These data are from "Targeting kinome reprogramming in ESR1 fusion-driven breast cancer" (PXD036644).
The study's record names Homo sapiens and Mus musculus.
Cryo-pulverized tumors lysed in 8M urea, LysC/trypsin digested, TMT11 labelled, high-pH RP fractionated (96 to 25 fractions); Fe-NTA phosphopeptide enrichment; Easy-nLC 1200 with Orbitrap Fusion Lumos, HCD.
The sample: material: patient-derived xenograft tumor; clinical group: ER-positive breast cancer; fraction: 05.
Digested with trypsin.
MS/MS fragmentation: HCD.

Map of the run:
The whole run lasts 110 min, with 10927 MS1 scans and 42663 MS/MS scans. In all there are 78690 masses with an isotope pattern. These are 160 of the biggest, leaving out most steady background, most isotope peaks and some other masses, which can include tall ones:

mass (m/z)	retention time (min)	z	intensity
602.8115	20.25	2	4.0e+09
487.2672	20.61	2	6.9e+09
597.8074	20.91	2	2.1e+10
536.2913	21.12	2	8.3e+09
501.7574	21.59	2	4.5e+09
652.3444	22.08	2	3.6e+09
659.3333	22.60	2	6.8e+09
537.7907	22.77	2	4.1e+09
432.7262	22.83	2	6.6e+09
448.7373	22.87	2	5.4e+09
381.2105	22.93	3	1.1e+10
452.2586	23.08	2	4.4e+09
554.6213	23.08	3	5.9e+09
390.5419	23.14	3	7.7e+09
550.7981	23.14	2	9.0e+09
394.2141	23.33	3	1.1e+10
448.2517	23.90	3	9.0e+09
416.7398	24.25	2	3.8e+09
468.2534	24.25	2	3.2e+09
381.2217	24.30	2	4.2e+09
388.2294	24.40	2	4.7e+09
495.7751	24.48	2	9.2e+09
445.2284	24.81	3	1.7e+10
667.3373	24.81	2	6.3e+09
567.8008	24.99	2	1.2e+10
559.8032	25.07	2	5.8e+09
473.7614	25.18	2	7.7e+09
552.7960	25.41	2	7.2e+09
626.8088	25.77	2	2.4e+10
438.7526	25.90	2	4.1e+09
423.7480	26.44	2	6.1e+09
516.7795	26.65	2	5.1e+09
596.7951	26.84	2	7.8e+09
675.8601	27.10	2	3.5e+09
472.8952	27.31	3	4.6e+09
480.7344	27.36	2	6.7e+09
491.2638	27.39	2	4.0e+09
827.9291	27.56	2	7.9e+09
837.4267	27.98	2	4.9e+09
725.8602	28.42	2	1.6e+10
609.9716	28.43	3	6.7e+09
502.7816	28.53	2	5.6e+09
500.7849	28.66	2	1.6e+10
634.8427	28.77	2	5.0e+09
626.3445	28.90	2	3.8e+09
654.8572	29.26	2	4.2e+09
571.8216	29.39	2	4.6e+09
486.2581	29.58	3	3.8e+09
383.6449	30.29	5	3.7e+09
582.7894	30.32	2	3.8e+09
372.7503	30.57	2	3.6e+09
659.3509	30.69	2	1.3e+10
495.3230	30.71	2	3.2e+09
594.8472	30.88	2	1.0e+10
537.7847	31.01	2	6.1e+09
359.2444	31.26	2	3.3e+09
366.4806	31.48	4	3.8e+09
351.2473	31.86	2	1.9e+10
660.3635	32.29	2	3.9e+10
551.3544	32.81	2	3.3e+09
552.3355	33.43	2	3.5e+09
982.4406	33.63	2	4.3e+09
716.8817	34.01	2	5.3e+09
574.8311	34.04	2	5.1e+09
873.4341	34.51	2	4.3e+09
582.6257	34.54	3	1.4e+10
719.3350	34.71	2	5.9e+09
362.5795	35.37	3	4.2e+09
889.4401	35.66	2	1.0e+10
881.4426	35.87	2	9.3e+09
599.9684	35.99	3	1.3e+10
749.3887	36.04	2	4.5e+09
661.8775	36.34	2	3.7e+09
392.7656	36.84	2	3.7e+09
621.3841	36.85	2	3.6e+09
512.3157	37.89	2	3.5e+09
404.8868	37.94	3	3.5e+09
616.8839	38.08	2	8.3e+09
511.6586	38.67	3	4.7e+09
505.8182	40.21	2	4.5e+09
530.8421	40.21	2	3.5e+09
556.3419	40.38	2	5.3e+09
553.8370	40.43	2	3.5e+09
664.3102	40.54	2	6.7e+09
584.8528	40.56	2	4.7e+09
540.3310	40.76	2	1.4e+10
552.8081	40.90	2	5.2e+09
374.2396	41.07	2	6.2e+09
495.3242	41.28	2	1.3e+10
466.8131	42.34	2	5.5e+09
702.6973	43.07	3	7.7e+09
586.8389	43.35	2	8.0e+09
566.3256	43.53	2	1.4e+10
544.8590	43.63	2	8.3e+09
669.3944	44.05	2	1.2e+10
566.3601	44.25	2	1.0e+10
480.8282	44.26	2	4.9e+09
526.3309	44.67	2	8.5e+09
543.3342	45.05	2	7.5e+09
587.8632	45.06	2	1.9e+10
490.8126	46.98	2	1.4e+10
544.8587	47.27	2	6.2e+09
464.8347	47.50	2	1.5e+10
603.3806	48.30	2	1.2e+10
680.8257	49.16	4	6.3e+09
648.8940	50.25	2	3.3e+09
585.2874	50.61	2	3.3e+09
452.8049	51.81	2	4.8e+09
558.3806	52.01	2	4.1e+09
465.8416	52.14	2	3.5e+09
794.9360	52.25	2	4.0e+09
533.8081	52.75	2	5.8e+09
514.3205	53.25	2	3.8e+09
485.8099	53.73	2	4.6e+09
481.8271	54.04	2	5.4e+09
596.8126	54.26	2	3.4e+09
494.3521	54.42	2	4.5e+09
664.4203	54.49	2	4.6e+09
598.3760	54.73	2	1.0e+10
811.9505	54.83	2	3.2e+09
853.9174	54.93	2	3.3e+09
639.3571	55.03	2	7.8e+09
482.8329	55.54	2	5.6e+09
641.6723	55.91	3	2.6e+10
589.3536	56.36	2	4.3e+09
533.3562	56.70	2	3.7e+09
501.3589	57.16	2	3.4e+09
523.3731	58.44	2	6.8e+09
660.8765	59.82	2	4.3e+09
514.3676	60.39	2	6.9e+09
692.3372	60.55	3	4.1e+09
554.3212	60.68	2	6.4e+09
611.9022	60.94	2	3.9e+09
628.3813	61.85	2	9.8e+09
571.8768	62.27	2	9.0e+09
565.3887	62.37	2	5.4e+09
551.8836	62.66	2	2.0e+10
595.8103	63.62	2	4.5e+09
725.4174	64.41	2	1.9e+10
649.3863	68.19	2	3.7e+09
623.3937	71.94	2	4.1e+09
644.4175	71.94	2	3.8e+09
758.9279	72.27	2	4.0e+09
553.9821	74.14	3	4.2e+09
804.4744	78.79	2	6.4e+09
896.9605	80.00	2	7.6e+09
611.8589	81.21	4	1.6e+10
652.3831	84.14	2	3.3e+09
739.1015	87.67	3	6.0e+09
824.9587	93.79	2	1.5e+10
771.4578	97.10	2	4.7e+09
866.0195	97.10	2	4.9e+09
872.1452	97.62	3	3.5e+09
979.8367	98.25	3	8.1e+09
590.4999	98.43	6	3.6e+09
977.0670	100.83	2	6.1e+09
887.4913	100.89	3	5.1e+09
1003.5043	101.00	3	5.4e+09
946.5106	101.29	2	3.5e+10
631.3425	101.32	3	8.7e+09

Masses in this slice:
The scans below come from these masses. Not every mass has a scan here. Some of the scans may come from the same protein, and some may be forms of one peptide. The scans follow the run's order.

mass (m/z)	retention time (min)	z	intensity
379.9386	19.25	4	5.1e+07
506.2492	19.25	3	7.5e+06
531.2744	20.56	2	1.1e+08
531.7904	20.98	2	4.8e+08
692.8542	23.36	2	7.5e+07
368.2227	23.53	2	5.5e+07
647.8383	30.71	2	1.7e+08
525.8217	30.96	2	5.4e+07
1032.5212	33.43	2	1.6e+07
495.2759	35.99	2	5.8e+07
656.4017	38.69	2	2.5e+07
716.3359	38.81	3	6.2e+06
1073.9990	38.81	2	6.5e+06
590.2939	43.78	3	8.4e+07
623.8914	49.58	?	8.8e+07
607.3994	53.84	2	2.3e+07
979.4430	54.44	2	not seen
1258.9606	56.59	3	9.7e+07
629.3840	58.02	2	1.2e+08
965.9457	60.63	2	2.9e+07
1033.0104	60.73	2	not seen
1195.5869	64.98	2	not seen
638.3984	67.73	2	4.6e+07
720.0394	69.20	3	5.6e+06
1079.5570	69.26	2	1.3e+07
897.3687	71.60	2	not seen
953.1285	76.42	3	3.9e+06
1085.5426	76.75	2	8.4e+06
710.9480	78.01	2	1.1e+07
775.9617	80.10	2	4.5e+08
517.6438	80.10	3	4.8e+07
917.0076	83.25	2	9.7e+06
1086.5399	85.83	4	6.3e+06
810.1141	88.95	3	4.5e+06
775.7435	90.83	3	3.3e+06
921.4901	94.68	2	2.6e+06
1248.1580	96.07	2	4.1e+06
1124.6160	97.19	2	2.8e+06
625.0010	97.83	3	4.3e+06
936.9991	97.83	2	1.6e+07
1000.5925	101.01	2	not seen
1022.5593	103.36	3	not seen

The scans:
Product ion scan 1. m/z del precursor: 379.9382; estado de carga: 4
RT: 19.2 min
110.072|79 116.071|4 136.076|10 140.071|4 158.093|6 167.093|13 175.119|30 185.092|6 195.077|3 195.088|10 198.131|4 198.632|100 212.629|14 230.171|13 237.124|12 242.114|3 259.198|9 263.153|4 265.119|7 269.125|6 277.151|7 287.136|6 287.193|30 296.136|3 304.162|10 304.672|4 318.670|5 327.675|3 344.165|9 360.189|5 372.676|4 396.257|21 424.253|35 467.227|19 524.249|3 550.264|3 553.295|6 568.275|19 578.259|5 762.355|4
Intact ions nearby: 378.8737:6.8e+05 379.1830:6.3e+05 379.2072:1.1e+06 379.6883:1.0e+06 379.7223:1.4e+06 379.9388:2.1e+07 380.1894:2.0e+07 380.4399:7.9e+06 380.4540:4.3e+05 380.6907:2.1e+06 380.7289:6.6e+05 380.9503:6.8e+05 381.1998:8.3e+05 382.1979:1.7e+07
What each peak is: 175.119 -> y(1); 304.162 -> y(2); 467.227 -> y(3); 568.275 -> y(4); 762.355 -> y(6); 287.193 -> b(1); 424.253 -> b(2); 212.629 -> b(2)++; 553.295 -> b(3); 277.151 -> b(3)++; 327.675 -> b(4)++; 158.093 -> y(1)-NH3; 287.136 -> y(2)-NH3; 550.264 -> y(4)-H2O; 344.165 -> y(5)-H2O++; 372.676 -> y(6)-H2O++; 318.670 -> b(4)-H2O++; 259.198 -> a(1); 396.257 -> a(2); 167.093 -> internal GH-CO; 195.088 -> internal GH; 237.124 -> internal TY-CO; 265.119 -> internal TY; 296.136 -> internal TGH; 110.072 -> Imm-H; 136.076 -> Imm-Y; 230.171 -> intact tag
Possible identities:
1. [+229.1629]-GHETTGHTYER (near certain, 99%)
Protein: Uncharacterized protein C11orf52 (C11orf52, Q96A22)

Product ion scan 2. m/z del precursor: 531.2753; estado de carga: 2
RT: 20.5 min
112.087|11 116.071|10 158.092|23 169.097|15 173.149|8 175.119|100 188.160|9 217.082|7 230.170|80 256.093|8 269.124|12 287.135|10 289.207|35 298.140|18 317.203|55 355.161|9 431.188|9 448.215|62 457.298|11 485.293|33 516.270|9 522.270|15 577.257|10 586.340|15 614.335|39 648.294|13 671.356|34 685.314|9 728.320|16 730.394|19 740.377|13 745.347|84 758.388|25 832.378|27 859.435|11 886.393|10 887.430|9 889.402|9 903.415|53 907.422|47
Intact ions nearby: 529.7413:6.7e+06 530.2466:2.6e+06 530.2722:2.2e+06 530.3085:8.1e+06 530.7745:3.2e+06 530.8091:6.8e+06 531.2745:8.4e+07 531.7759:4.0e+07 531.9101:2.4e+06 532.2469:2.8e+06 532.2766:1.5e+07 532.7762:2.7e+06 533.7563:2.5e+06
What each peak is: 175.119 -> y(1); 448.215 -> y(4); 577.257 -> y(5); 648.294 -> y(6); 745.347 -> y(7); 317.203 -> b(1); 485.293 -> b(3); 614.335 -> b(4); 671.356 -> b(5); 758.388 -> b(6); 887.430 -> b(7); 158.092 -> y(1)-NH3; 287.135 -> y(2)-NH3; 431.188 -> y(4)-NH3; 728.320 -> y(7)-NH3; 740.377 -> b(6)-H2O; 289.207 -> a(1); 457.298 -> a(3); 586.340 -> a(4); 730.394 -> a(6); 859.435 -> a(7); 522.270 -> precursor-H2O++; 169.097 -> internal PA; 217.082 -> internal SE; 298.140 -> internal PAE; 355.161 -> internal PAEG; 112.087 -> Imm-R-NH3; 230.170 -> intact tag
Possible identities:
1. [+229.1629]-SPAEGSER (near certain, 99%)
Protein: Microtubule-associated protein 1S (MAP1S, Q66K74)

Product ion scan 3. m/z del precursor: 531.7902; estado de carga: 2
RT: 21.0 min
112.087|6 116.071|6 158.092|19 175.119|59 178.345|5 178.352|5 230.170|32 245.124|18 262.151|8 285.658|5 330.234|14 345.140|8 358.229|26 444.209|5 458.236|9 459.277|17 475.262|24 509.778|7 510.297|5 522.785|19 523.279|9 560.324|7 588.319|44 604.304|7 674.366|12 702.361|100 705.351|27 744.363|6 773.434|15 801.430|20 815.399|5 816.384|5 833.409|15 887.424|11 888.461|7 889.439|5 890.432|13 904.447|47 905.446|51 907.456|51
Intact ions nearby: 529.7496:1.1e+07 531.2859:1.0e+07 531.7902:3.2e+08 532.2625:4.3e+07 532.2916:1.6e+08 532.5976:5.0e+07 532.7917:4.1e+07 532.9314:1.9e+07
What each peak is: 175.119 -> y(1); 262.151 -> y(2); 475.262 -> y(4); 604.304 -> y(5); 705.351 -> y(6); 358.229 -> b(1); 459.277 -> b(2); 588.319 -> b(3); 702.361 -> b(4); 801.430 -> b(5); 888.461 -> b(6); 158.092 -> y(1)-NH3; 245.124 -> y(2)-NH3; 458.236 -> y(4)-NH3; 330.234 -> a(1); 560.324 -> a(3); 674.366 -> a(4); 773.434 -> a(5); 522.785 -> precursor-H2O++; 523.279 -> precursor-NH3++; 345.140 -> internal TEN; 444.209 -> internal TENV; 112.087 -> Imm-R-NH3; 230.170 -> intact tag
Possible identities:
1. [+229.1629]-QTENVSR (near certain, 99%)
Protein: Microtubule-associated protein 1S (MAP1S, Q66K74)

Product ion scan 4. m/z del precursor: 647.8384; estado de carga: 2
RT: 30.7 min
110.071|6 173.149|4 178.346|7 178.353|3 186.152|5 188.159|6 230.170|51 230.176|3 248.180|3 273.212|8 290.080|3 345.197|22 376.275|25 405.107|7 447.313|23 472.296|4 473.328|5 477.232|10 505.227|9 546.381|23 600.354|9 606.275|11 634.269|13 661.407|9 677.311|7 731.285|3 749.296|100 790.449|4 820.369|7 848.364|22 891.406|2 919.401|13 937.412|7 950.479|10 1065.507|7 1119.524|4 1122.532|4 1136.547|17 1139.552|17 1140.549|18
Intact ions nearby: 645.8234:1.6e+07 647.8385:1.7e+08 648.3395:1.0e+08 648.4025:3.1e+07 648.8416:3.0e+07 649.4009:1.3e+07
What each peak is: 376.275 -> y(1); 447.313 -> y(2); 546.381 -> y(3); 661.407 -> y(4); 790.449 -> y(5); 950.479 -> y(6); 345.197 -> b(1); 505.227 -> b(2); 634.269 -> b(3); 749.296 -> b(4); 848.364 -> b(5); 919.401 -> b(6); 731.285 -> b(4)-H2O; 477.232 -> a(2); 606.275 -> a(3); 820.369 -> a(5); 891.406 -> a(6); 290.080 -> internal C[+57.0215]E; 405.107 -> internal C[+57.0215]ED; 230.170 -> intact tag
Possible identities:
1. [+229.1629]-DC[+57.0215]EDVAK[+229.1629] (near certain, 99%)
Protein: Armadillo repeat-containing protein 6 (Armc6, Q8BNU0, Mus musculus)

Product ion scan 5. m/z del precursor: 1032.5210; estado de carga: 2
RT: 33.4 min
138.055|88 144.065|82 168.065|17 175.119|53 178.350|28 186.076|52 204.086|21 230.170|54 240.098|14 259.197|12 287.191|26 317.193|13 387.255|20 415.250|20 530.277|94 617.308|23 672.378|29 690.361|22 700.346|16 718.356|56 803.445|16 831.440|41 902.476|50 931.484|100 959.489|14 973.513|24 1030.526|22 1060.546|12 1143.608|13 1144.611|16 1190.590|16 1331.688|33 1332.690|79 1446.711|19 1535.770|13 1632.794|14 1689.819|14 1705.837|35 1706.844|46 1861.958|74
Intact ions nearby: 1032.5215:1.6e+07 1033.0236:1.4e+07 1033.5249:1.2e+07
What each peak is: none
Possible identities: no peptide assigned

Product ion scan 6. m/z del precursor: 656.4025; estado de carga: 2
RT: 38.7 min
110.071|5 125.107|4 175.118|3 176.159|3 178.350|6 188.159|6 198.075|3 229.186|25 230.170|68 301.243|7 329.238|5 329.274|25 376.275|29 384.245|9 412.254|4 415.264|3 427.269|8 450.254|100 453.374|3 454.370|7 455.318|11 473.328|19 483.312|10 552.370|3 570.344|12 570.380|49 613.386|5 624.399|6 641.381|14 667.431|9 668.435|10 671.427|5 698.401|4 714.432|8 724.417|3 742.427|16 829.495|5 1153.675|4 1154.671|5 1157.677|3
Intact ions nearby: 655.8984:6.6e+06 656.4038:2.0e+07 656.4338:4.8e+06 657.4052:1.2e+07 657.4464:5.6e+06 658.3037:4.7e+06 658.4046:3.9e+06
What each peak is: 376.275 -> y(1); 473.328 -> y(2); 570.380 -> y(3); 671.427 -> y(4); 829.495 -> y(6); 384.245 -> b(2); 483.312 -> b(3); 570.344 -> b(4); 641.381 -> b(5); 742.427 -> b(6); 552.370 -> y(3)-H2O; 724.417 -> b(6)-H2O; 455.318 -> a(3); 613.386 -> a(5); 714.432 -> a(6); 230.170 -> intact tag
Possible identities:
1. [+229.1629]-PGVSATPPK[+229.1629] (near certain, 99%)
Protein: Microtubule-associated protein 1S (MAP1S, Q66K74)

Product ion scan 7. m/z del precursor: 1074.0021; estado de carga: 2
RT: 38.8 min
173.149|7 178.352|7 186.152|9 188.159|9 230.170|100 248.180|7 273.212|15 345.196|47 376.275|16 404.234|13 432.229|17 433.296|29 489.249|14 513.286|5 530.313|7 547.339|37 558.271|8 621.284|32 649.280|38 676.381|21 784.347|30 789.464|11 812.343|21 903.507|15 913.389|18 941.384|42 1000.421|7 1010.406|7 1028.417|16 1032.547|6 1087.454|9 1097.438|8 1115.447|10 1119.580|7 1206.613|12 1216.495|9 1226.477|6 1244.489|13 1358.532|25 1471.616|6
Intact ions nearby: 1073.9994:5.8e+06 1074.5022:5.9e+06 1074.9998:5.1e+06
What each peak is: 376.275 -> y(1); 433.296 -> y(2); 547.339 -> y(3); 676.381 -> y(4); 789.464 -> y(5); 903.507 -> y(6); 1032.547 -> y(7); 1119.580 -> y(8); 1206.613 -> y(9); 345.196 -> b(1); 432.229 -> b(2); 489.249 -> b(3); 649.280 -> b(4); 812.343 -> b(5); 941.384 -> b(6); 1028.417 -> b(7); 1115.447 -> b(8); 1244.489 -> b(9); 1358.532 -> b(10); 1471.616 -> b(11); 530.313 -> y(3)-NH3; 1010.406 -> b(7)-H2O; 1097.438 -> b(8)-H2O; 1226.477 -> b(9)-H2O; 404.234 -> a(2); 621.284 -> a(4); 784.347 -> a(5); 913.389 -> a(6); 1000.421 -> a(7); 1087.454 -> a(8); 1216.495 -> a(9); 230.170 -> intact tag
Possible identities:
1. [+229.1629]-DSGC[+57.0215]YESSENLENGK[+229.1629] (near certain, 99%)
Protein: SAM and SH3 domain-containing protein 1 (SASH1, O94885)

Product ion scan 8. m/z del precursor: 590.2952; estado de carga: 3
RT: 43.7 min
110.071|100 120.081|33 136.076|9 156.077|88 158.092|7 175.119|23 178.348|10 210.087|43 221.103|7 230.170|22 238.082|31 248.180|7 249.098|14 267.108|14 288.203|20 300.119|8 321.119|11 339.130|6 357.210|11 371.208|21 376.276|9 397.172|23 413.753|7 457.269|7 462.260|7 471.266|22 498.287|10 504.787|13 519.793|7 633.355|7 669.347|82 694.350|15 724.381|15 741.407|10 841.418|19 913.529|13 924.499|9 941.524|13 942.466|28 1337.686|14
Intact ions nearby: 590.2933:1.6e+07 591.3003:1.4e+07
What each peak is: 156.077 -> y(1); 741.407 -> b(4); 371.208 -> b(4)++; 941.524 -> b(6); 471.266 -> b(6)++; 519.793 -> b(7)++; 1337.686 -> b(10); 669.347 -> b(10)++; 267.108 -> y(2)-H2O; 498.287 -> b(2)-NH3; 724.381 -> b(4)-NH3; 924.499 -> b(6)-NH3; 462.260 -> b(6)-H2O++; 913.529 -> a(6); 300.119 -> internal PSD; 397.172 -> internal PPSD; 110.071 -> Imm-H; 120.081 -> Imm-F; 230.170 -> intact tag
Possible identities:
1. [+229.1629]-ERPEISPPSDFEH (likely, 70%)
Protein: Serine/threonine-protein kinase PAK 2 (PAK2, Q13177), if the peptide is right

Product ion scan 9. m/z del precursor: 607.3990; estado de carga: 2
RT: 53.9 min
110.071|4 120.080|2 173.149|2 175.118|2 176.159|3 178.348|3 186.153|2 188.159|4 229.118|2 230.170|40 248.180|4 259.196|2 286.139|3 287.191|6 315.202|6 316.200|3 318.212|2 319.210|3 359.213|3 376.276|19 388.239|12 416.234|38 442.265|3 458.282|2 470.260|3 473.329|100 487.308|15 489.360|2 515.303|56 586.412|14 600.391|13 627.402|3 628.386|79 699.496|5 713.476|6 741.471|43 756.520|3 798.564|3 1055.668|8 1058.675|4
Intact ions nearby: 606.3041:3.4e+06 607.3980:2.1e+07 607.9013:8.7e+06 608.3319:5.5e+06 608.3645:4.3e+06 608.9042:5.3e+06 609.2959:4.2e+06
What each peak is: 376.276 -> y(1); 473.329 -> y(2); 586.412 -> y(3); 699.496 -> y(4); 798.564 -> y(5); 287.191 -> b(1); 416.234 -> b(2); 515.303 -> b(3); 628.386 -> b(4); 741.471 -> b(5); 259.196 -> a(1); 388.239 -> a(2); 487.308 -> a(3); 600.391 -> a(4); 713.476 -> a(5); 229.118 -> internal EV; 230.170 -> intact tag
Possible identities:
1. [+229.1629]-GEVIIPK[+229.1629] (near certain, 99%)
Protein: N-acetyllactosaminide beta-1,3-N-acetylglucosaminyltransferase 2 (B3GNT2, Q9NY97)

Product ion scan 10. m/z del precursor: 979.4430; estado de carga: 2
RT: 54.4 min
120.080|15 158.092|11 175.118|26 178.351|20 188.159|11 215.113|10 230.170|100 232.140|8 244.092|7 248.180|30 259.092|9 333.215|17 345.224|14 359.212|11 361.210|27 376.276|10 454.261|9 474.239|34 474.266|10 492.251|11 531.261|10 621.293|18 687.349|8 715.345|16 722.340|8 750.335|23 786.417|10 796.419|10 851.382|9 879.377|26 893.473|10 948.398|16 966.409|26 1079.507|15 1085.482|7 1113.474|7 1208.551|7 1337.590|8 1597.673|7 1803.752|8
What each peak is: 175.118 -> y(1); 232.140 -> y(2); 345.224 -> y(3); 474.266 -> y(4); 1079.507 -> y(9); 1208.551 -> y(10); 1337.590 -> y(11); 1597.673 -> y(13); 361.210 -> b(1); 492.251 -> b(2); 621.293 -> b(3); 750.335 -> b(4); 879.377 -> b(5); 966.409 -> b(6); 1113.474 -> b(7); 158.092 -> y(1)-NH3; 215.113 -> y(2)-NH3; 474.239 -> b(2)-H2O; 948.398 -> b(6)-H2O; 333.215 -> a(1); 722.340 -> a(4); 851.382 -> a(5); 1085.482 -> a(7); 244.092 -> internal NE; 259.092 -> internal EE; 120.080 -> Imm-F; 230.170 -> intact tag
Possible identities:
1. [+229.1629]-MMEEESFQNEEIGR (near certain, 99%)
Protein: Spermatogenesis-associated protein 20 (SPATA20, Q8TB22)

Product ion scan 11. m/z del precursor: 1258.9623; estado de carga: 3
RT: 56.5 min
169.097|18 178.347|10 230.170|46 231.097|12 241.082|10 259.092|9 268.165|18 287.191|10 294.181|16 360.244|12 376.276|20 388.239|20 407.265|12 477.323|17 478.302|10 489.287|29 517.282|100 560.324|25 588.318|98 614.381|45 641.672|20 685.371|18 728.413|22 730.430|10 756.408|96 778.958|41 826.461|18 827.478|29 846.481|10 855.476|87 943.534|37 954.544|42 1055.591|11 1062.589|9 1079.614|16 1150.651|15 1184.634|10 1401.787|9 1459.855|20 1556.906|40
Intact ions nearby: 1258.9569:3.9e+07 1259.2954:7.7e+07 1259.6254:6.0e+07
What each peak is: 376.276 -> y(1); 477.323 -> y(2); 614.381 -> y(3); 826.461 -> y(5); 1079.614 -> y(7); 1150.651 -> y(8); 1459.855 -> y(11); 730.430 -> y(11)++; 1556.906 -> y(12); 778.958 -> y(12)++; 287.191 -> b(1); 388.239 -> b(2); 517.282 -> b(3); 588.318 -> b(4); 685.371 -> b(5); 756.408 -> b(6); 855.476 -> b(7); 954.544 -> b(8); 1055.591 -> b(9); 1184.634 -> b(10); 1062.589 -> y(7)-NH3; 360.244 -> a(2); 489.287 -> a(3); 560.324 -> a(4); 728.413 -> a(6); 827.478 -> a(7); 169.097 -> internal AP; 231.097 -> internal TE; 241.082 -> internal EE-H2O; 259.092 -> internal EE; 268.165 -> internal PAV; 294.181 -> internal PPV; 407.265 -> internal PPVI; 478.302 -> internal PPVIA; 230.170 -> intact tag
Possible identities:
1. [+229.1629]-GTEAPAVVTEEEDDDEETAPPVIAPRPDHTK[+229.1629] via the M+1 peak (near certain, 99%)
Protein: Serine/threonine-protein kinase PAK 2 (PAK2, Q13177)

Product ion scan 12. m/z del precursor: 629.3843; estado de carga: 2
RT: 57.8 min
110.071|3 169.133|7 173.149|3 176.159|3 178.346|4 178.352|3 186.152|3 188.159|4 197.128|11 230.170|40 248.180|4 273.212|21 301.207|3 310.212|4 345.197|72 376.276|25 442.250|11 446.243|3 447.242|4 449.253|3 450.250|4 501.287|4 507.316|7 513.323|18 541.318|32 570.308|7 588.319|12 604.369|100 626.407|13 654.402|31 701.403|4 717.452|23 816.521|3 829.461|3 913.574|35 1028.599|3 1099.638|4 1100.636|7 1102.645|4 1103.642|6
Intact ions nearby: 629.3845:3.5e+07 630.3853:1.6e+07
What each peak is: 376.276 -> y(1); 507.316 -> y(2); 604.369 -> y(3); 717.452 -> y(4); 816.521 -> y(5); 913.574 -> y(6); 345.197 -> b(1); 442.250 -> b(2); 541.318 -> b(3); 654.402 -> b(4); 513.323 -> a(3); 626.407 -> a(4); 169.133 -> internal PV-CO; 197.128 -> internal PV; 310.212 -> internal PVL; 230.170 -> intact tag
Possible identities:
1. [+229.1629]-DPVLPMK[+229.1629] (near certain, 99%)
Protein: Sister chromatid cohesion protein PDS5 homolog A (PDS5A, Q29RF7)

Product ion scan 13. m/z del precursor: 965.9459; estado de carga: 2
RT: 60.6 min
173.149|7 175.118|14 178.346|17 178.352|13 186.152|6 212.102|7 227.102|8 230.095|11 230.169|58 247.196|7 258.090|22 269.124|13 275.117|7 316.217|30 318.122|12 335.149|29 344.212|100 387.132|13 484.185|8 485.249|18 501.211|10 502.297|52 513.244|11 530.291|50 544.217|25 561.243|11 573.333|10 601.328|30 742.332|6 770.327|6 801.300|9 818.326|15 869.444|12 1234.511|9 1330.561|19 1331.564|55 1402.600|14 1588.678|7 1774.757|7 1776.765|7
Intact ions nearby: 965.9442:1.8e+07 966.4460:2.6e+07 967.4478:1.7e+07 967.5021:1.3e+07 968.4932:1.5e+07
What each peak is: 175.118 -> y(1); 335.149 -> y(2); 561.243 -> y(4); 818.326 -> y(6); 1330.561 -> y(12); 344.212 -> b(1); 530.291 -> b(2); 601.328 -> b(3); 869.444 -> b(7); 318.122 -> y(2)-NH3; 544.217 -> y(4)-NH3; 801.300 -> y(6)-NH3; 316.217 -> a(1); 502.297 -> a(2); 573.333 -> a(3); 212.102 -> internal PGG; 227.102 -> internal PE; 230.095 -> internal PC[+57.0215]-CO; 258.090 -> internal PC[+57.0215]; 269.124 -> internal PGGG; 387.132 -> internal C[+57.0215]PE; 484.185 -> internal PC[+57.0215]PE; 513.244 -> internal PGGGPF; 230.169 -> intact tag
Possible identities:
1. [+229.1629]-NWAPGGGPFPC[+57.0215]PEC[+57.0215]R (near certain, 99%)
Protein: E3 ubiquitin-protein ligase TRIM4 (TRIM4, Q9C037)

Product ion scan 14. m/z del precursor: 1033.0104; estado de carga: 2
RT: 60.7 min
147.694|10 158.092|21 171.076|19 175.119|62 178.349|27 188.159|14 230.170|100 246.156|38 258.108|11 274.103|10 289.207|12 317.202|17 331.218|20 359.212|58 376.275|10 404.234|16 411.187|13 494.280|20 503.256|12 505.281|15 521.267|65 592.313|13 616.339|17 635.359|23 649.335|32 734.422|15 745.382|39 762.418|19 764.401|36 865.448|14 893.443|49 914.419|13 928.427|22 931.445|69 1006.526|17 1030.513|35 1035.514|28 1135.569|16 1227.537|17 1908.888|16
What each peak is: 175.119 -> y(1); 246.156 -> y(2); 503.256 -> y(4); 616.339 -> y(5); 745.382 -> y(6); 1030.513 -> y(9); 317.202 -> b(1); 404.234 -> b(2); 505.281 -> b(3); 592.313 -> b(4); 649.335 -> b(5); 762.418 -> b(6); 1035.514 -> b(9); 158.092 -> y(1)-NH3; 289.207 -> a(1); 734.422 -> a(6); 274.103 -> internal TGD; 230.170 -> intact tag
Possible identities:
1. [+229.1629]-SSTSGITGDIGDELQEAR (near certain, 99%)
Protein: Chromodomain-helicase-DNA-binding protein 6 (CHD6, Q8TD26)

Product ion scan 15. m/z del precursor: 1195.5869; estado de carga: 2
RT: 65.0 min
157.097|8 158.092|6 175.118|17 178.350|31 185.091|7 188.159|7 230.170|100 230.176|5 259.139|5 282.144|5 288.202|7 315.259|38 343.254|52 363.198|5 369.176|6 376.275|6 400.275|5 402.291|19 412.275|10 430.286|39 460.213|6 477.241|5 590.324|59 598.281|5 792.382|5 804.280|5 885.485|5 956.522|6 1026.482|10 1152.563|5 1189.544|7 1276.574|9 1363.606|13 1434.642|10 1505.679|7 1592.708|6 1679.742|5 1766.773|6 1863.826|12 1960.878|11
What each peak is: 175.118 -> y(1); 363.198 -> y(3); 477.241 -> y(4); 590.324 -> y(5); 792.382 -> y(7); 1026.482 -> y(9); 1189.544 -> y(10); 1276.574 -> y(11); 1363.606 -> y(12); 1434.642 -> y(13); 1505.679 -> y(14); 1592.708 -> y(15); 1679.742 -> y(16); 1766.773 -> y(17); 1863.826 -> y(18); 1960.878 -> y(19); 343.254 -> b(1); 430.286 -> b(2); 885.485 -> b(7); 956.522 -> b(8); 158.092 -> y(1)-NH3; 259.139 -> y(2)-NH3; 460.213 -> y(4)-NH3; 412.275 -> b(2)-H2O; 315.259 -> a(1); 402.291 -> a(2); 157.097 -> internal SP-CO; 185.091 -> internal SP; 282.144 -> internal SPP; 369.176 -> internal SPPS; 230.170 -> intact tag
Possible identities:
1. [+229.1629]-LSPPSSSAASSYSFSDLNSTR (near certain, 99%)
Protein: Emerin (EMD, P50402)

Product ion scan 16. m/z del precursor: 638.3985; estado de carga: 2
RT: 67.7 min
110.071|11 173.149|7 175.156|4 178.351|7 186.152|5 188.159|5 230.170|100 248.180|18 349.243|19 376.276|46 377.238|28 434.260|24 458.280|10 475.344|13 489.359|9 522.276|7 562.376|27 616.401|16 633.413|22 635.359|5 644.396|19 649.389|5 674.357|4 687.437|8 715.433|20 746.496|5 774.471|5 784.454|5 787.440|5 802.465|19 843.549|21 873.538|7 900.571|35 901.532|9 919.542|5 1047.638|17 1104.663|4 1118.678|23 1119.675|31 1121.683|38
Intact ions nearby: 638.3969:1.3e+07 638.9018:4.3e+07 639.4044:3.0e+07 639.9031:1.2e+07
What each peak is: 376.276 -> y(1); 489.359 -> y(2); 458.280 -> b(2); 674.357 -> b(4); 787.440 -> b(5); 230.170 -> intact tag
Possible identities:
1. [+229.1629]-EVESILK[+229.1629] (long shot, 25%)
2. [+229.1629]-VESELLK[+229.1629] (long shot, 20%)
3. [+229.1629]-LDISEIK[+229.1629] (long shot, 5%)
4. [+229.1629]-DLTDILK[+229.1629] (long shot, 5%)
The evidence is split between these peptides.

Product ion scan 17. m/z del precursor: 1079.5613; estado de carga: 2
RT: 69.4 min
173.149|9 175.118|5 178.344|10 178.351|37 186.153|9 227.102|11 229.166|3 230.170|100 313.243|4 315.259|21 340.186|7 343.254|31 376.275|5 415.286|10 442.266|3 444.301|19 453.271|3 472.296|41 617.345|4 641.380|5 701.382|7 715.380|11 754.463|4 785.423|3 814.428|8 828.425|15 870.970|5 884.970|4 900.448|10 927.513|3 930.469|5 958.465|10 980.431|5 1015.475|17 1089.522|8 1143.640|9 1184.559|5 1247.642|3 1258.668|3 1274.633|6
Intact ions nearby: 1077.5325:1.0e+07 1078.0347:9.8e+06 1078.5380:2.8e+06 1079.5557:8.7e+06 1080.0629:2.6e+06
What each peak is: 1143.640 -> y(8); 1258.668 -> y(9); 343.254 -> b(1); 472.296 -> b(2); 785.423 -> b(5); 900.448 -> b(6); 1015.475 -> b(7); 715.380 -> b(9)++; 828.425 -> b(11)++; 884.970 -> b(12)++; 315.259 -> a(1); 444.301 -> a(2); 340.186 -> internal PEL; 453.271 -> internal PELL; 641.380 -> internal GK[+229.1629]PE; 230.170 -> intact tag
Possible identities:
1. [+229.1629]-LEPSEDDGK[+229.1629]PELLEE (near certain, 99%)
Protein: Versican core protein (VCAN, P13611)

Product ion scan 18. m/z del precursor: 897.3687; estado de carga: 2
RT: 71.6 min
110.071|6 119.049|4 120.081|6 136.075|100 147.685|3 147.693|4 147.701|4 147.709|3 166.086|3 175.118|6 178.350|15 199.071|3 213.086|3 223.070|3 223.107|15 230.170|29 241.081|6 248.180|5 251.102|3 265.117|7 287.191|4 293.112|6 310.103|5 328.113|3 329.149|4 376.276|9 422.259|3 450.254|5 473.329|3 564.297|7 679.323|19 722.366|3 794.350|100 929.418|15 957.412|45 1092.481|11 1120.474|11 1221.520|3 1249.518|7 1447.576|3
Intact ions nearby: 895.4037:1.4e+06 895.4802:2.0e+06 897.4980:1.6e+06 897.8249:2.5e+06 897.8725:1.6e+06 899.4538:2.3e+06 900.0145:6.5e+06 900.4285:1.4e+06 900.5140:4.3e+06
What each peak is: 166.086 -> y(1); 329.149 -> y(2); 287.191 -> b(1); 450.254 -> b(2); 564.297 -> b(3); 679.323 -> b(4); 794.350 -> b(5); 957.412 -> b(6); 1120.474 -> b(7); 1249.518 -> b(8); 1447.576 -> b(10)-H2O; 422.259 -> a(2); 929.418 -> a(6); 1092.481 -> a(7); 1221.520 -> a(8); 223.107 -> internal SY-CO; 251.102 -> internal SY; 265.117 -> internal YE-CO; 293.112 -> internal YE; 120.081 -> Imm-F; 136.075 -> Imm-Y; 230.170 -> intact tag
Possible identities:
1. [+229.1629]-GYNDDYYEESYF (near certain, 99%)
Protein: Emerin (EMD, P50402)

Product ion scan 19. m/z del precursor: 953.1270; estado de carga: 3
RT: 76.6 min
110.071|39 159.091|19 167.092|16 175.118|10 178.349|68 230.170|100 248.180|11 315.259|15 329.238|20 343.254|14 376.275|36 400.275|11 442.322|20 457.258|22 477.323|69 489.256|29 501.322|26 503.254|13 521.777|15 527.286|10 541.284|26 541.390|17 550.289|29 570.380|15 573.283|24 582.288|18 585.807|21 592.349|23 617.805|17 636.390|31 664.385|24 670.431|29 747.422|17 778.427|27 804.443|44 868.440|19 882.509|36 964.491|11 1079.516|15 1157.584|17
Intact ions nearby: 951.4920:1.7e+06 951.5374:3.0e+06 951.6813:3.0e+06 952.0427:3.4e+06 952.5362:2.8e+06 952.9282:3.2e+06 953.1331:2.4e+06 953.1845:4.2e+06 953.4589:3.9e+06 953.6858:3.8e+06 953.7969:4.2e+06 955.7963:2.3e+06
What each peak is: 376.275 -> y(1); 477.323 -> y(2); 592.349 -> y(3); 778.427 -> y(4); 964.491 -> y(6); 1079.516 -> y(7); 343.254 -> b(1); 400.275 -> b(2); 501.322 -> b(3); 664.385 -> b(4); 868.440 -> b(6); 503.254 -> b(7)++; 582.288 -> b(9)++; 617.805 -> b(10)++; 747.422 -> b(5)-CH4SO; 804.443 -> b(6)-CH4SO; 573.283 -> b(9)-H2O++; 315.259 -> a(1); 636.390 -> a(4); 110.071 -> Imm-H; 159.091 -> Imm-W; 230.170 -> intact tag
Possible identities:
1. [+229.1629]-LGTYM[+15.9949]GHTGAVWC[+57.0215]VDADWDTK[+229.1629] (near certain, 99%)
Protein: Eukaryotic translation initiation factor 3 subunit I (EIF3I, Q13347)

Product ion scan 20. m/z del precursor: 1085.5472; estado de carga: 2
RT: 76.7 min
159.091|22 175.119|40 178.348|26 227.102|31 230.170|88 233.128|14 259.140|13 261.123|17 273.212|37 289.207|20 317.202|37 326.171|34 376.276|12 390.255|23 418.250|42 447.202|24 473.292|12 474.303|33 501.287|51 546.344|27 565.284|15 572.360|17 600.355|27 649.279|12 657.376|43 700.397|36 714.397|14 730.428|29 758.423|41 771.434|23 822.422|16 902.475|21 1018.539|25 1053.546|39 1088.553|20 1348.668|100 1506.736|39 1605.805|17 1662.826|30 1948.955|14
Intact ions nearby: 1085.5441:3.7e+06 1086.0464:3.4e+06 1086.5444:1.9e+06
What each peak is: 175.119 -> y(1); 474.303 -> y(4); 700.397 -> y(6); 771.434 -> y(7); 902.475 -> y(8); 1088.553 -> y(9); 1348.668 -> y(11); 1506.736 -> y(13); 1605.805 -> y(14); 317.202 -> b(1); 418.250 -> b(2); 565.284 -> b(3); 822.422 -> b(6); 259.140 -> y(2)-NH3; 501.287 -> b(3)-CH4SO; 600.355 -> b(4)-CH4SO; 657.376 -> b(5)-CH4SO; 758.423 -> b(6)-CH4SO; 1018.539 -> b(8)-CH4SO; 289.207 -> a(1); 390.255 -> a(2); 1053.546 -> precursor-CH4SO++; 227.102 -> internal PE; 233.128 -> internal PY-CO; 261.123 -> internal PY; 326.171 -> internal PEV; 447.202 -> internal PYW; 649.279 -> internal PYWMA; 159.091 -> Imm-W; 230.170 -> intact tag
Possible identities:
1. [+229.1629]-STM[+15.9949]VGTPYWMAPEVVTR (near certain, 99%)
Protein: Serine/threonine-protein kinase PAK 2 (PAK2, Q13177) (or a close relative)

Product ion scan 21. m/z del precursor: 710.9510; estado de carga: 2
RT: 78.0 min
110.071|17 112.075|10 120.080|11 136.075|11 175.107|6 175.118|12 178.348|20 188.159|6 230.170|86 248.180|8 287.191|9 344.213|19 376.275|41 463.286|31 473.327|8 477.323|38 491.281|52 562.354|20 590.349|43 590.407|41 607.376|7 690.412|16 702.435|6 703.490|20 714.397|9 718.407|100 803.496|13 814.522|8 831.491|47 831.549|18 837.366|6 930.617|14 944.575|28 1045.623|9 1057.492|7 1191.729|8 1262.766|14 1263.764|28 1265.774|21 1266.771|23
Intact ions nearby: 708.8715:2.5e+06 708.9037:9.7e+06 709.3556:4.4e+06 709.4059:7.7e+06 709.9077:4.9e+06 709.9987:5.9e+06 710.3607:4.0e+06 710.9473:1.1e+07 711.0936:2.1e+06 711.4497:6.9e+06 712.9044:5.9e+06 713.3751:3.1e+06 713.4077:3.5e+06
What each peak is: 376.275 -> y(1); 477.323 -> y(2); 590.407 -> y(3); 703.490 -> y(4); 831.549 -> y(5); 930.617 -> y(6); 287.191 -> b(1); 344.213 -> b(2); 491.281 -> b(3); 590.349 -> b(4); 718.407 -> b(5); 831.491 -> b(6); 944.575 -> b(7); 1045.623 -> b(8); 814.522 -> y(5)-NH3; 463.286 -> a(3); 562.354 -> a(4); 690.412 -> a(5); 803.496 -> a(6); 702.435 -> precursor-NH3++; 120.080 -> Imm-F; 230.170 -> intact tag
Possible identities:
1. [+229.1629]-GGFVQILTK[+229.1629] (near certain, 99%)
Protein: Zinc finger protein 407 (ZNF407, Q9C0G0)

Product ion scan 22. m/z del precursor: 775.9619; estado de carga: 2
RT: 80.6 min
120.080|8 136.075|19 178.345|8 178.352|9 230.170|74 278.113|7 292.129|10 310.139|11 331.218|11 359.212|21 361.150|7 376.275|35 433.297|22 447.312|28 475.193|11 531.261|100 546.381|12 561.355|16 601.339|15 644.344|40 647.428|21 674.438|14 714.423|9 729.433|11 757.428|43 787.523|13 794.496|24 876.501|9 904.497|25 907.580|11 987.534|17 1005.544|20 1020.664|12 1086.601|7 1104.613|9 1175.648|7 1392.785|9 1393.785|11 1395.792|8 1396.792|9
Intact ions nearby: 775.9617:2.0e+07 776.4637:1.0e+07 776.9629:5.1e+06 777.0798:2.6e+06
What each peak is: 376.275 -> y(1); 447.312 -> y(2); 546.381 -> y(3); 647.428 -> y(4); 794.496 -> y(5); 907.580 -> y(6); 1020.664 -> y(7); 359.212 -> b(1); 531.261 -> b(3); 644.344 -> b(4); 757.428 -> b(5); 904.497 -> b(6); 1005.544 -> b(7); 1104.613 -> b(8); 1175.648 -> b(9); 987.534 -> b(7)-H2O; 1086.601 -> b(8)-H2O; 331.218 -> a(1); 729.433 -> a(5); 876.501 -> a(6); 120.080 -> Imm-F; 230.170 -> intact tag
Possible identities:
1. [+229.1629]-EGDLLFTVAK[+229.1629] (near certain, 99%)
Protein: Eukaryotic translation initiation factor 3 subunit I (EIF3I, Q13347)

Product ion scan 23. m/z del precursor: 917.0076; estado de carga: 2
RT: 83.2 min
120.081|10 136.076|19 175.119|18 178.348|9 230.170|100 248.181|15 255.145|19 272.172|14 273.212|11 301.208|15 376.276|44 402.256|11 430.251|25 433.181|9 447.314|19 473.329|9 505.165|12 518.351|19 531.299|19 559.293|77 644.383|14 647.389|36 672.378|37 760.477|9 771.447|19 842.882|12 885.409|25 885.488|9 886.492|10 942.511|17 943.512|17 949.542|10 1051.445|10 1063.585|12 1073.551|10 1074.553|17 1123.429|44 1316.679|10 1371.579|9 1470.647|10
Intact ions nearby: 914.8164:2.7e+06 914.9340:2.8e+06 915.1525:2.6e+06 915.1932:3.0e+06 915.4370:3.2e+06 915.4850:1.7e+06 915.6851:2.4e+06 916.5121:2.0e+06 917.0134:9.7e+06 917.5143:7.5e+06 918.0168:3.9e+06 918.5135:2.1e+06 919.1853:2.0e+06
What each peak is: 376.276 -> y(1); 447.314 -> y(2); 518.351 -> y(3); 647.389 -> y(4); 760.477 -> y(5); 301.208 -> b(1); 430.251 -> b(2); 559.293 -> b(3); 672.378 -> b(4); 771.447 -> b(5); 885.488 -> b(6); 942.511 -> b(7); 1073.551 -> b(8); 273.212 -> a(1); 402.256 -> a(2); 531.299 -> a(3); 644.383 -> a(4); 230.170 -> intact tag; 886.492 -> b(6) 13C; 943.512 -> b(7) 13C
Possible identities:
1. [+229.1629]-AEEIVNGMIEAAK[+229.1629] (near certain, 99%)
Protein: Alanine--tRNA ligase, cytoplasmic (Aars1, Q8BGQ7, Mus musculus)

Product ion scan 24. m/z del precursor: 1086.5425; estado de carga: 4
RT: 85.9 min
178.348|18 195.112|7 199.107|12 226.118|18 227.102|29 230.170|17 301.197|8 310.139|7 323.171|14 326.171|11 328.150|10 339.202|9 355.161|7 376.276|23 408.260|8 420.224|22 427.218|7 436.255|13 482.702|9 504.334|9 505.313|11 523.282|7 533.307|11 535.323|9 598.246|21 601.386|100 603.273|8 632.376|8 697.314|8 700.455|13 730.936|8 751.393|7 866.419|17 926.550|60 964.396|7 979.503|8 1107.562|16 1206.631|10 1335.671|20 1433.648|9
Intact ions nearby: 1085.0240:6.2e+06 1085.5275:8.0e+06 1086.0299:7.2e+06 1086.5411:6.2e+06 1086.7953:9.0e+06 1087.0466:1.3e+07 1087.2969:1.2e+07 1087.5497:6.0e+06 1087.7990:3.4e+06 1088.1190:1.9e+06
What each peak is: 376.276 -> y(1); 504.334 -> y(2); 601.386 -> y(3); 301.197 -> y(3)++; 700.455 -> y(4); 926.550 -> y(6); 730.936 -> y(11)++; 964.396 -> b(6); 482.702 -> b(6)++; 603.273 -> b(8)++; 1433.648 -> b(10); 436.255 -> b(2)-H3PO4; 523.282 -> b(3)-H3PO4; 751.393 -> b(5)-H3PO4; 866.419 -> b(6)-H3PO4; 979.503 -> b(7)-H3PO4; 1107.562 -> b(8)-H3PO4; 1206.631 -> b(9)-H3PO4; 1335.671 -> b(10)-H3PO4; 195.112 -> internal PP; 199.107 -> internal PT; 226.118 -> internal PQ; 227.102 -> internal EP; 310.139 -> internal PTE-H2O; 323.171 -> internal PPQ; 326.171 -> internal VEP; 328.150 -> internal PTE; 339.202 -> internal PQI; 355.161 -> internal EPGA; 420.224 -> internal PPPQ; 427.218 -> internal VPTE; 533.307 -> internal PPPQI; 535.323 -> internal PPQIV; 598.246 -> internal PGAEQD; 632.376 -> internal PPPQIV; 230.170 -> intact tag
Possible identities:
1. [+229.1629]-S[+79.9663]HSLDDLQVEPGAEQDVPTEVTEPPPQIVPEVPQK[+229.1629] (toss-up, 40%)
2. [+229.1629]-SHS[+79.9663]LDDLQVEPGAEQDVPTEVTEPPPQIVPEVPQK[+229.1629] (long shot, 35%)
The fragments leave the site open.
Protein: SAM and SH3 domain-containing protein 1 (SASH1, O94885), if the peptide is right

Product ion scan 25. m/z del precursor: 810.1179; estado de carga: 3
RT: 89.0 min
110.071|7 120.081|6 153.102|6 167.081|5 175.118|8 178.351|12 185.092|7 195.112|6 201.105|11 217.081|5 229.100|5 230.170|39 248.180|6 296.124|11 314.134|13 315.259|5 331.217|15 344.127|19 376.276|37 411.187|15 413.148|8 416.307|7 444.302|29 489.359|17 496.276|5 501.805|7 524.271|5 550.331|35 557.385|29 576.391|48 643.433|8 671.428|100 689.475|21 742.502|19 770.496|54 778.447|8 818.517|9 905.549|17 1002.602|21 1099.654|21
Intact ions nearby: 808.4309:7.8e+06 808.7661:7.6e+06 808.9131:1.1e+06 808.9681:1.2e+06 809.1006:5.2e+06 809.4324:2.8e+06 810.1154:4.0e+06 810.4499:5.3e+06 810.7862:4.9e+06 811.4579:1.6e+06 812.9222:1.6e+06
What each peak is: 376.276 -> y(1); 489.359 -> y(2); 576.391 -> y(3); 689.475 -> y(4); 818.517 -> y(5); 905.549 -> y(6); 1002.602 -> y(7); 501.805 -> y(7)++; 1099.654 -> y(8); 550.331 -> y(8)++; 331.217 -> b(1); 444.302 -> b(2); 557.385 -> b(3); 671.428 -> b(4); 770.496 -> b(5); 416.307 -> a(2); 643.433 -> a(4); 742.502 -> a(5); 167.081 -> internal PS-H2O; 185.092 -> internal PS; 195.112 -> internal PP; 201.105 -> internal PM-CO; 217.081 -> internal SE; 229.100 -> internal PM; 296.124 -> internal SEP-H2O; 314.134 -> internal SEP; 344.127 -> internal PMD; 411.187 -> internal SEPP; 524.271 -> internal PPSEI; 230.170 -> intact tag
Possible identities:
1. [+229.1629]-TLINVPMDSEPPSEISLK[+229.1629] (near certain, 99%)
Protein: Coatomer subunit beta (COPB1, P53618)

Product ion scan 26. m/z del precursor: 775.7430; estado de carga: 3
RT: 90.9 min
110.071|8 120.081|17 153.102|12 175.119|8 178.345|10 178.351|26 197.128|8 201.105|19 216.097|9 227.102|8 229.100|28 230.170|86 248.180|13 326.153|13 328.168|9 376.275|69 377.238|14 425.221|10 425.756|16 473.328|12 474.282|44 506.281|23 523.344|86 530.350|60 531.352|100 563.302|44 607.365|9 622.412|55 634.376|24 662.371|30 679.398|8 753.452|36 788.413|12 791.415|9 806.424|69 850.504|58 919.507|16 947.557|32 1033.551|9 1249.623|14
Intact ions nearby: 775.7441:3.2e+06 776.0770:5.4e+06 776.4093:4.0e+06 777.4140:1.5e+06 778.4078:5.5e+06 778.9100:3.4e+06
What each peak is: none
Possible identities: none found

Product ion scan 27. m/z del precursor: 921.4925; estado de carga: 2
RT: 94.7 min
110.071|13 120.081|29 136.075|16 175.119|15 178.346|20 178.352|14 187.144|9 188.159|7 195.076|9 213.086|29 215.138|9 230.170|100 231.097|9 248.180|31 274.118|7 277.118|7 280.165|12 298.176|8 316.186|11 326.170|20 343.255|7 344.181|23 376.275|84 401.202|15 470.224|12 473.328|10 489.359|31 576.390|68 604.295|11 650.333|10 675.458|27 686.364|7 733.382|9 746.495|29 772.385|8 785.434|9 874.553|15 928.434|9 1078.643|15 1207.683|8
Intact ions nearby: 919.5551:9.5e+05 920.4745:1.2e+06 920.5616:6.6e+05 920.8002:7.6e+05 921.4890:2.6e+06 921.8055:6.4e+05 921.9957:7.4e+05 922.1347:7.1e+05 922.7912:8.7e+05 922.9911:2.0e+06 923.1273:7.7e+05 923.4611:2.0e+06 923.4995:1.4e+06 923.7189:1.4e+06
What each peak is: 376.275 -> y(1); 489.359 -> y(2); 576.390 -> y(3); 675.458 -> y(4); 746.495 -> y(5); 874.553 -> y(6); 1078.643 -> y(8); 1207.683 -> y(9); 231.097 -> b(2); 344.181 -> b(3); 401.202 -> b(4); 213.086 -> b(2)-H2O; 326.170 -> b(3)-H2O; 470.224 -> b(5)-H2O; 316.186 -> a(3); 187.144 -> internal TI-CO; 215.138 -> internal TI; 277.118 -> internal FE; 120.081 -> Imm-F; 230.170 -> intact tag
Possible identities:
1. [+42.0106]-STIGSFEGFQAVSLK[+229.1629] (near certain, 99%)
Protein: Tumor protein p63-regulated gene 1 protein (TPRG1, Q6ZUI0)

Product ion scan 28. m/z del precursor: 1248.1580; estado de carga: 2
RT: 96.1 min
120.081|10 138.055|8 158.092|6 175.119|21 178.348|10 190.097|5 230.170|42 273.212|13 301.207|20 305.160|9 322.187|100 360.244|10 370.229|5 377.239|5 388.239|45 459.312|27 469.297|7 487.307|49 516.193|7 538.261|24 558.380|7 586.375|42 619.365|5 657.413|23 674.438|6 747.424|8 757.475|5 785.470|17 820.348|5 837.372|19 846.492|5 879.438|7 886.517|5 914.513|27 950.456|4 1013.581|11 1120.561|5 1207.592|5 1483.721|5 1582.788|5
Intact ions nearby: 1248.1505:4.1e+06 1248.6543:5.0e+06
What each peak is: 175.119 -> y(1); 322.187 -> y(2); 538.261 -> y(4); 837.372 -> y(7); 950.456 -> y(8); 1120.561 -> y(10); 1207.592 -> y(11); 301.207 -> b(1); 388.239 -> b(2); 487.307 -> b(3); 586.375 -> b(4); 657.413 -> b(5); 785.470 -> b(6); 914.513 -> b(7); 1013.581 -> b(8); 158.092 -> y(1)-NH3; 305.160 -> y(2)-NH3; 820.348 -> y(7)-NH3; 370.229 -> b(2)-H2O; 469.297 -> b(3)-H2O; 273.212 -> a(1); 360.244 -> a(2); 459.312 -> a(3); 558.380 -> a(4); 757.475 -> a(6); 886.517 -> a(7); 516.193 -> internal PSDTD; 120.081 -> Imm-F; 230.170 -> intact tag
Possible identities:
1. [+229.1629]-ASVVAQEVFQSGIIPSDTDFR (very likely, 90%)
Protein: Endoplasmic reticulum metallopeptidase 1 (ERMP1, Q7Z2K6)

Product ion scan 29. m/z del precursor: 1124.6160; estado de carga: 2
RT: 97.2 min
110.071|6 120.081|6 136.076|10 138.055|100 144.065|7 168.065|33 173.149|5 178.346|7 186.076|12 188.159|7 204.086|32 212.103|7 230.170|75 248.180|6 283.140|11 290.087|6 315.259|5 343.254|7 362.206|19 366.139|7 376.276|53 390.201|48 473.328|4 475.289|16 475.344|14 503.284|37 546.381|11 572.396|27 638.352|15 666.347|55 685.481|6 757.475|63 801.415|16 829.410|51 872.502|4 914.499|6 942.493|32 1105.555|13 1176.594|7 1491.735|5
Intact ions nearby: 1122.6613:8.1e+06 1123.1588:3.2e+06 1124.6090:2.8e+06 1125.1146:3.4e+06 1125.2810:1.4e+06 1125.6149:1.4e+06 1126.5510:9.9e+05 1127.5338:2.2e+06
What each peak is: 376.276 -> y(1); 475.344 -> y(2); 546.381 -> y(3); 757.475 -> y(5); 872.502 -> y(6); 390.201 -> b(1); 503.284 -> b(2); 666.347 -> b(3); 829.410 -> b(4); 942.493 -> b(5); 1105.555 -> b(6); 1176.594 -> b(7); 1491.735 -> b(10); 362.206 -> a(1); 475.289 -> a(2); 638.352 -> a(3); 801.415 -> a(4); 914.499 -> a(5); 212.103 -> internal PN; 283.140 -> internal PNA; 136.076 -> Imm-Y; 230.170 -> intact tag
Possible identities:
1. [+229.1629]-C[+57.0215]LYYLYASLDPNAVK[+229.1629] (very likely, 90%)
Protein: Sister chromatid cohesion protein PDS5 homolog A (PDS5A, Q29RF7)

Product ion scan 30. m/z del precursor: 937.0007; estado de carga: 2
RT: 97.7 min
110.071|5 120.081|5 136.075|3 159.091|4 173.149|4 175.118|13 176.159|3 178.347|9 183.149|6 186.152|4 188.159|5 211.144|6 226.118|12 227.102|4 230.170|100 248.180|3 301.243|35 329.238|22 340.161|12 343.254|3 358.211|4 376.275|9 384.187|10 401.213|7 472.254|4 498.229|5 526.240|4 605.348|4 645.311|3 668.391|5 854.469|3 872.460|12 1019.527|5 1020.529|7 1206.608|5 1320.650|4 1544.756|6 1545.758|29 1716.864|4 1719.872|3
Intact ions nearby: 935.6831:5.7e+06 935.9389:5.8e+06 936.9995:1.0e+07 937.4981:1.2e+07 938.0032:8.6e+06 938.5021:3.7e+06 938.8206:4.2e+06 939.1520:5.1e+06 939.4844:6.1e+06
What each peak is: 175.118 -> y(1); 401.213 -> y(3); 872.460 -> y(7); 1019.527 -> y(8); 1544.756 -> y(12); 329.238 -> b(1); 668.391 -> b(4); 854.469 -> b(5); 384.187 -> y(3)-NH3; 498.229 -> y(4)-NH3; 301.243 -> a(1); 340.161 -> internal PQN; 358.211 -> internal FPI; 472.254 -> internal PIFN; 526.240 -> internal PQNW; 120.081 -> Imm-F; 159.091 -> Imm-W; 230.170 -> intact tag
Possible identities:
1. [+229.1629]-VPQNWFPIFNPER (near certain, 99%)
Protein: Mitochondrial genome maintenance exonuclease 1 (MGME1, Q9BQP7)

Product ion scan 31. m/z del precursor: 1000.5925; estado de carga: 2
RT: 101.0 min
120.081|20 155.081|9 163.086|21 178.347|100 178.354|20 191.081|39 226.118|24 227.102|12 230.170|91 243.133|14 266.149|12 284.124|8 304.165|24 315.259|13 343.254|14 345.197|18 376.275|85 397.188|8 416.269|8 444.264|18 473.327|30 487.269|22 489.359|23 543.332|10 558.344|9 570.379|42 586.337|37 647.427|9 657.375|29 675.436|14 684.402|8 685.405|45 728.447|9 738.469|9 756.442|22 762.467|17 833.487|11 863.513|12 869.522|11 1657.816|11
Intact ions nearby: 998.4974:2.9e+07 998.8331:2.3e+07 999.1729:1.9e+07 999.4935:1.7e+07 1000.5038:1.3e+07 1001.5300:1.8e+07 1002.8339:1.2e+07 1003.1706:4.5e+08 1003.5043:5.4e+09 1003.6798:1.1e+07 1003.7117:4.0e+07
What each peak is: 376.275 -> y(1); 647.427 -> y(4); 833.487 -> y(6); 345.197 -> b(1); 444.264 -> b(2); 543.332 -> b(3); 657.375 -> b(4); 756.442 -> b(5); 869.522 -> b(6); 416.269 -> a(2); 728.447 -> a(5); 230.170 -> intact tag
Possible identities:
1. [+229.1629]-DVVNVLQAVGESLAK[+229.1629] (very likely, 95%)
Protein: GRIP and coiled-coil domain-containing protein 2 (GCC2, Q8IWJ2)

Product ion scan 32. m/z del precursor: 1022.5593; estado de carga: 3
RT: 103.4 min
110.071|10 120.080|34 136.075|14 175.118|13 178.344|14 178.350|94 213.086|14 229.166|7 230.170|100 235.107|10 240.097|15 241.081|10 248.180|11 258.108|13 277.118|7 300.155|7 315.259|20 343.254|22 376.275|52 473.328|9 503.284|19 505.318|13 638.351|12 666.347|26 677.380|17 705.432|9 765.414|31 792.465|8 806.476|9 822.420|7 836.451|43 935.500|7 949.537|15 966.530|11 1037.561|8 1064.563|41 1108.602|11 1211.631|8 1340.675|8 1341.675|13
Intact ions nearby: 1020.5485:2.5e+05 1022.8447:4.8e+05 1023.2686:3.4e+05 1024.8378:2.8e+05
What each peak is: none
Possible identities: unassigned

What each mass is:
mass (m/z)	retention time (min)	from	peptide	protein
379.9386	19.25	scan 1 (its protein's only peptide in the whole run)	[+229.1629]-GHETTGHTYER	C11orf52 (rests on one peptide)
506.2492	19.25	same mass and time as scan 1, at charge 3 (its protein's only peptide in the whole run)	[+229.1629]-GHETTGHTYER	C11orf52 (rests on one peptide)
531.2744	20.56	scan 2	[+229.1629]-SPAEGSER	MAP1S
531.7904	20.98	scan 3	[+229.1629]-QTENVSR	MAP1S
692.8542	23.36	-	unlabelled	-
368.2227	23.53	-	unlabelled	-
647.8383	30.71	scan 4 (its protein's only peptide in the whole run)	[+229.1629]-DC[+57.0215]EDVAK[+229.1629]	Armc6 (rests on one peptide)
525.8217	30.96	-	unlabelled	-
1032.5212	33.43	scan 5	unlabelled	-
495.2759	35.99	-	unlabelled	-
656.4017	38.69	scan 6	[+229.1629]-PGVSATPPK[+229.1629]	MAP1S
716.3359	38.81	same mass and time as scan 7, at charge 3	[+229.1629]-DSGC[+57.0215]YESSENLENGK[+229.1629]	SASH1
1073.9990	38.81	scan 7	[+229.1629]-DSGC[+57.0215]YESSENLENGK[+229.1629]	SASH1
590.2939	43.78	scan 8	[+229.1629]-ERPEISPPSDFEH (uncertain)	PAK2, if the peptide is right
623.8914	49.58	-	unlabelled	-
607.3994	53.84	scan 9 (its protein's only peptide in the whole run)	[+229.1629]-GEVIIPK[+229.1629]	B3GNT2 (rests on one peptide)
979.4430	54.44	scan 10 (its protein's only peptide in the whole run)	[+229.1629]-MMEEESFQNEEIGR	SPATA20 (rests on one peptide)
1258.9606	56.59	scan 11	[+229.1629]-GTEAPAVVTEEEDDDEETAPPVIAPRPDHTK[+229.1629] via the M+1 peak	PAK2
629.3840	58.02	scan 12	[+229.1629]-DPVLPMK[+229.1629]	PDS5A
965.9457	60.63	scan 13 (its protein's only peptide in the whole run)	[+229.1629]-NWAPGGGPFPC[+57.0215]PEC[+57.0215]R	TRIM4 (rests on one peptide)
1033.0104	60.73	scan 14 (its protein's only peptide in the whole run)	[+229.1629]-SSTSGITGDIGDELQEAR	CHD6 (rests on one peptide)
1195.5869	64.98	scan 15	[+229.1629]-LSPPSSSAASSYSFSDLNSTR	EMD
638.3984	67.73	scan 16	[+229.1629]-EVESILK[+229.1629] (only a guess)	-
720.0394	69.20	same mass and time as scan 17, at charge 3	[+229.1629]-LEPSEDDGK[+229.1629]PELLEE	VCAN
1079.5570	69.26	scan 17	[+229.1629]-LEPSEDDGK[+229.1629]PELLEE	VCAN
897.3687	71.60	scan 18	[+229.1629]-GYNDDYYEESYF	EMD
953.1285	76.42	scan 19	[+229.1629]-LGTYM[+15.9949]GHTGAVWC[+57.0215]VDADWDTK[+229.1629]	EIF3I
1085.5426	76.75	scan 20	[+229.1629]-STM[+15.9949]VGTPYWMAPEVVTR	PAK2 (or a close relative)
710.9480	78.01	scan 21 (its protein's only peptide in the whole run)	[+229.1629]-GGFVQILTK[+229.1629]	ZNF407 (rests on one peptide)
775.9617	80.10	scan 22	[+229.1629]-EGDLLFTVAK[+229.1629]	EIF3I
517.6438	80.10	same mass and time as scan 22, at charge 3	[+229.1629]-EGDLLFTVAK[+229.1629]	EIF3I
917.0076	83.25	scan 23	[+229.1629]-AEEIVNGMIEAAK[+229.1629]	Aars1
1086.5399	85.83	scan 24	[+229.1629]-S[+79.9663]HSLDDLQVEPGAEQDVPTEVTEPPPQIVPEVPQK[+229.1629] (only a guess)	SASH1, if the peptide is right
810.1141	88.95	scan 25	[+229.1629]-TLINVPMDSEPPSEISLK[+229.1629]	COPB1
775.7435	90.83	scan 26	unlabelled	-
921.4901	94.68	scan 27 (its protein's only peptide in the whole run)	[+42.0106]-STIGSFEGFQAVSLK[+229.1629]	TPRG1 (rests on one peptide)
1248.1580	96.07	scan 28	[+229.1629]-ASVVAQEVFQSGIIPSDTDFR	ERMP1
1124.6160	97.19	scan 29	[+229.1629]-C[+57.0215]LYYLYASLDPNAVK[+229.1629]	PDS5A
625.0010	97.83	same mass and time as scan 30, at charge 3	[+229.1629]-VPQNWFPIFNPER	MGME1
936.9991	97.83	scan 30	[+229.1629]-VPQNWFPIFNPER	MGME1
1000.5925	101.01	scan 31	[+229.1629]-DVVNVLQAVGESLAK[+229.1629]	GCC2
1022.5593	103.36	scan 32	unlabelled	-

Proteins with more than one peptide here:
- Scans 2, 3 and 6: 3 peptides of Microtubule-associated protein 1S (MAP1S, Q66K74). These scans cover residues 646-653, 855-861 and 936-944 of its 1059 residues.
- Scans 11 and 20: 2 peptides of Serine/threonine-protein kinase PAK 2 (PAK2, Q13177). These scans cover residues 161-191 and 401-417 of its 524 residues. 1 of the peptides could also come from a close relative. Scan 8 may belong here too.
- Scans 12 and 29: 2 peptides of Sister chromatid cohesion protein PDS5 homolog A (PDS5A, Q29RF7). These scans cover residues 486-500 and 1100-1106 of its 1337 residues.
- Scans 15 and 18: 2 peptides of Emerin (EMD, P50402). These scans cover residues 48-68 and 89-100 of its 254 residues.
- Scans 19 and 22: 2 peptides of Eukaryotic translation initiation factor 3 subunit I (EIF3I, Q13347). These scans cover residues 21-30 and 45-65 of its 325 residues.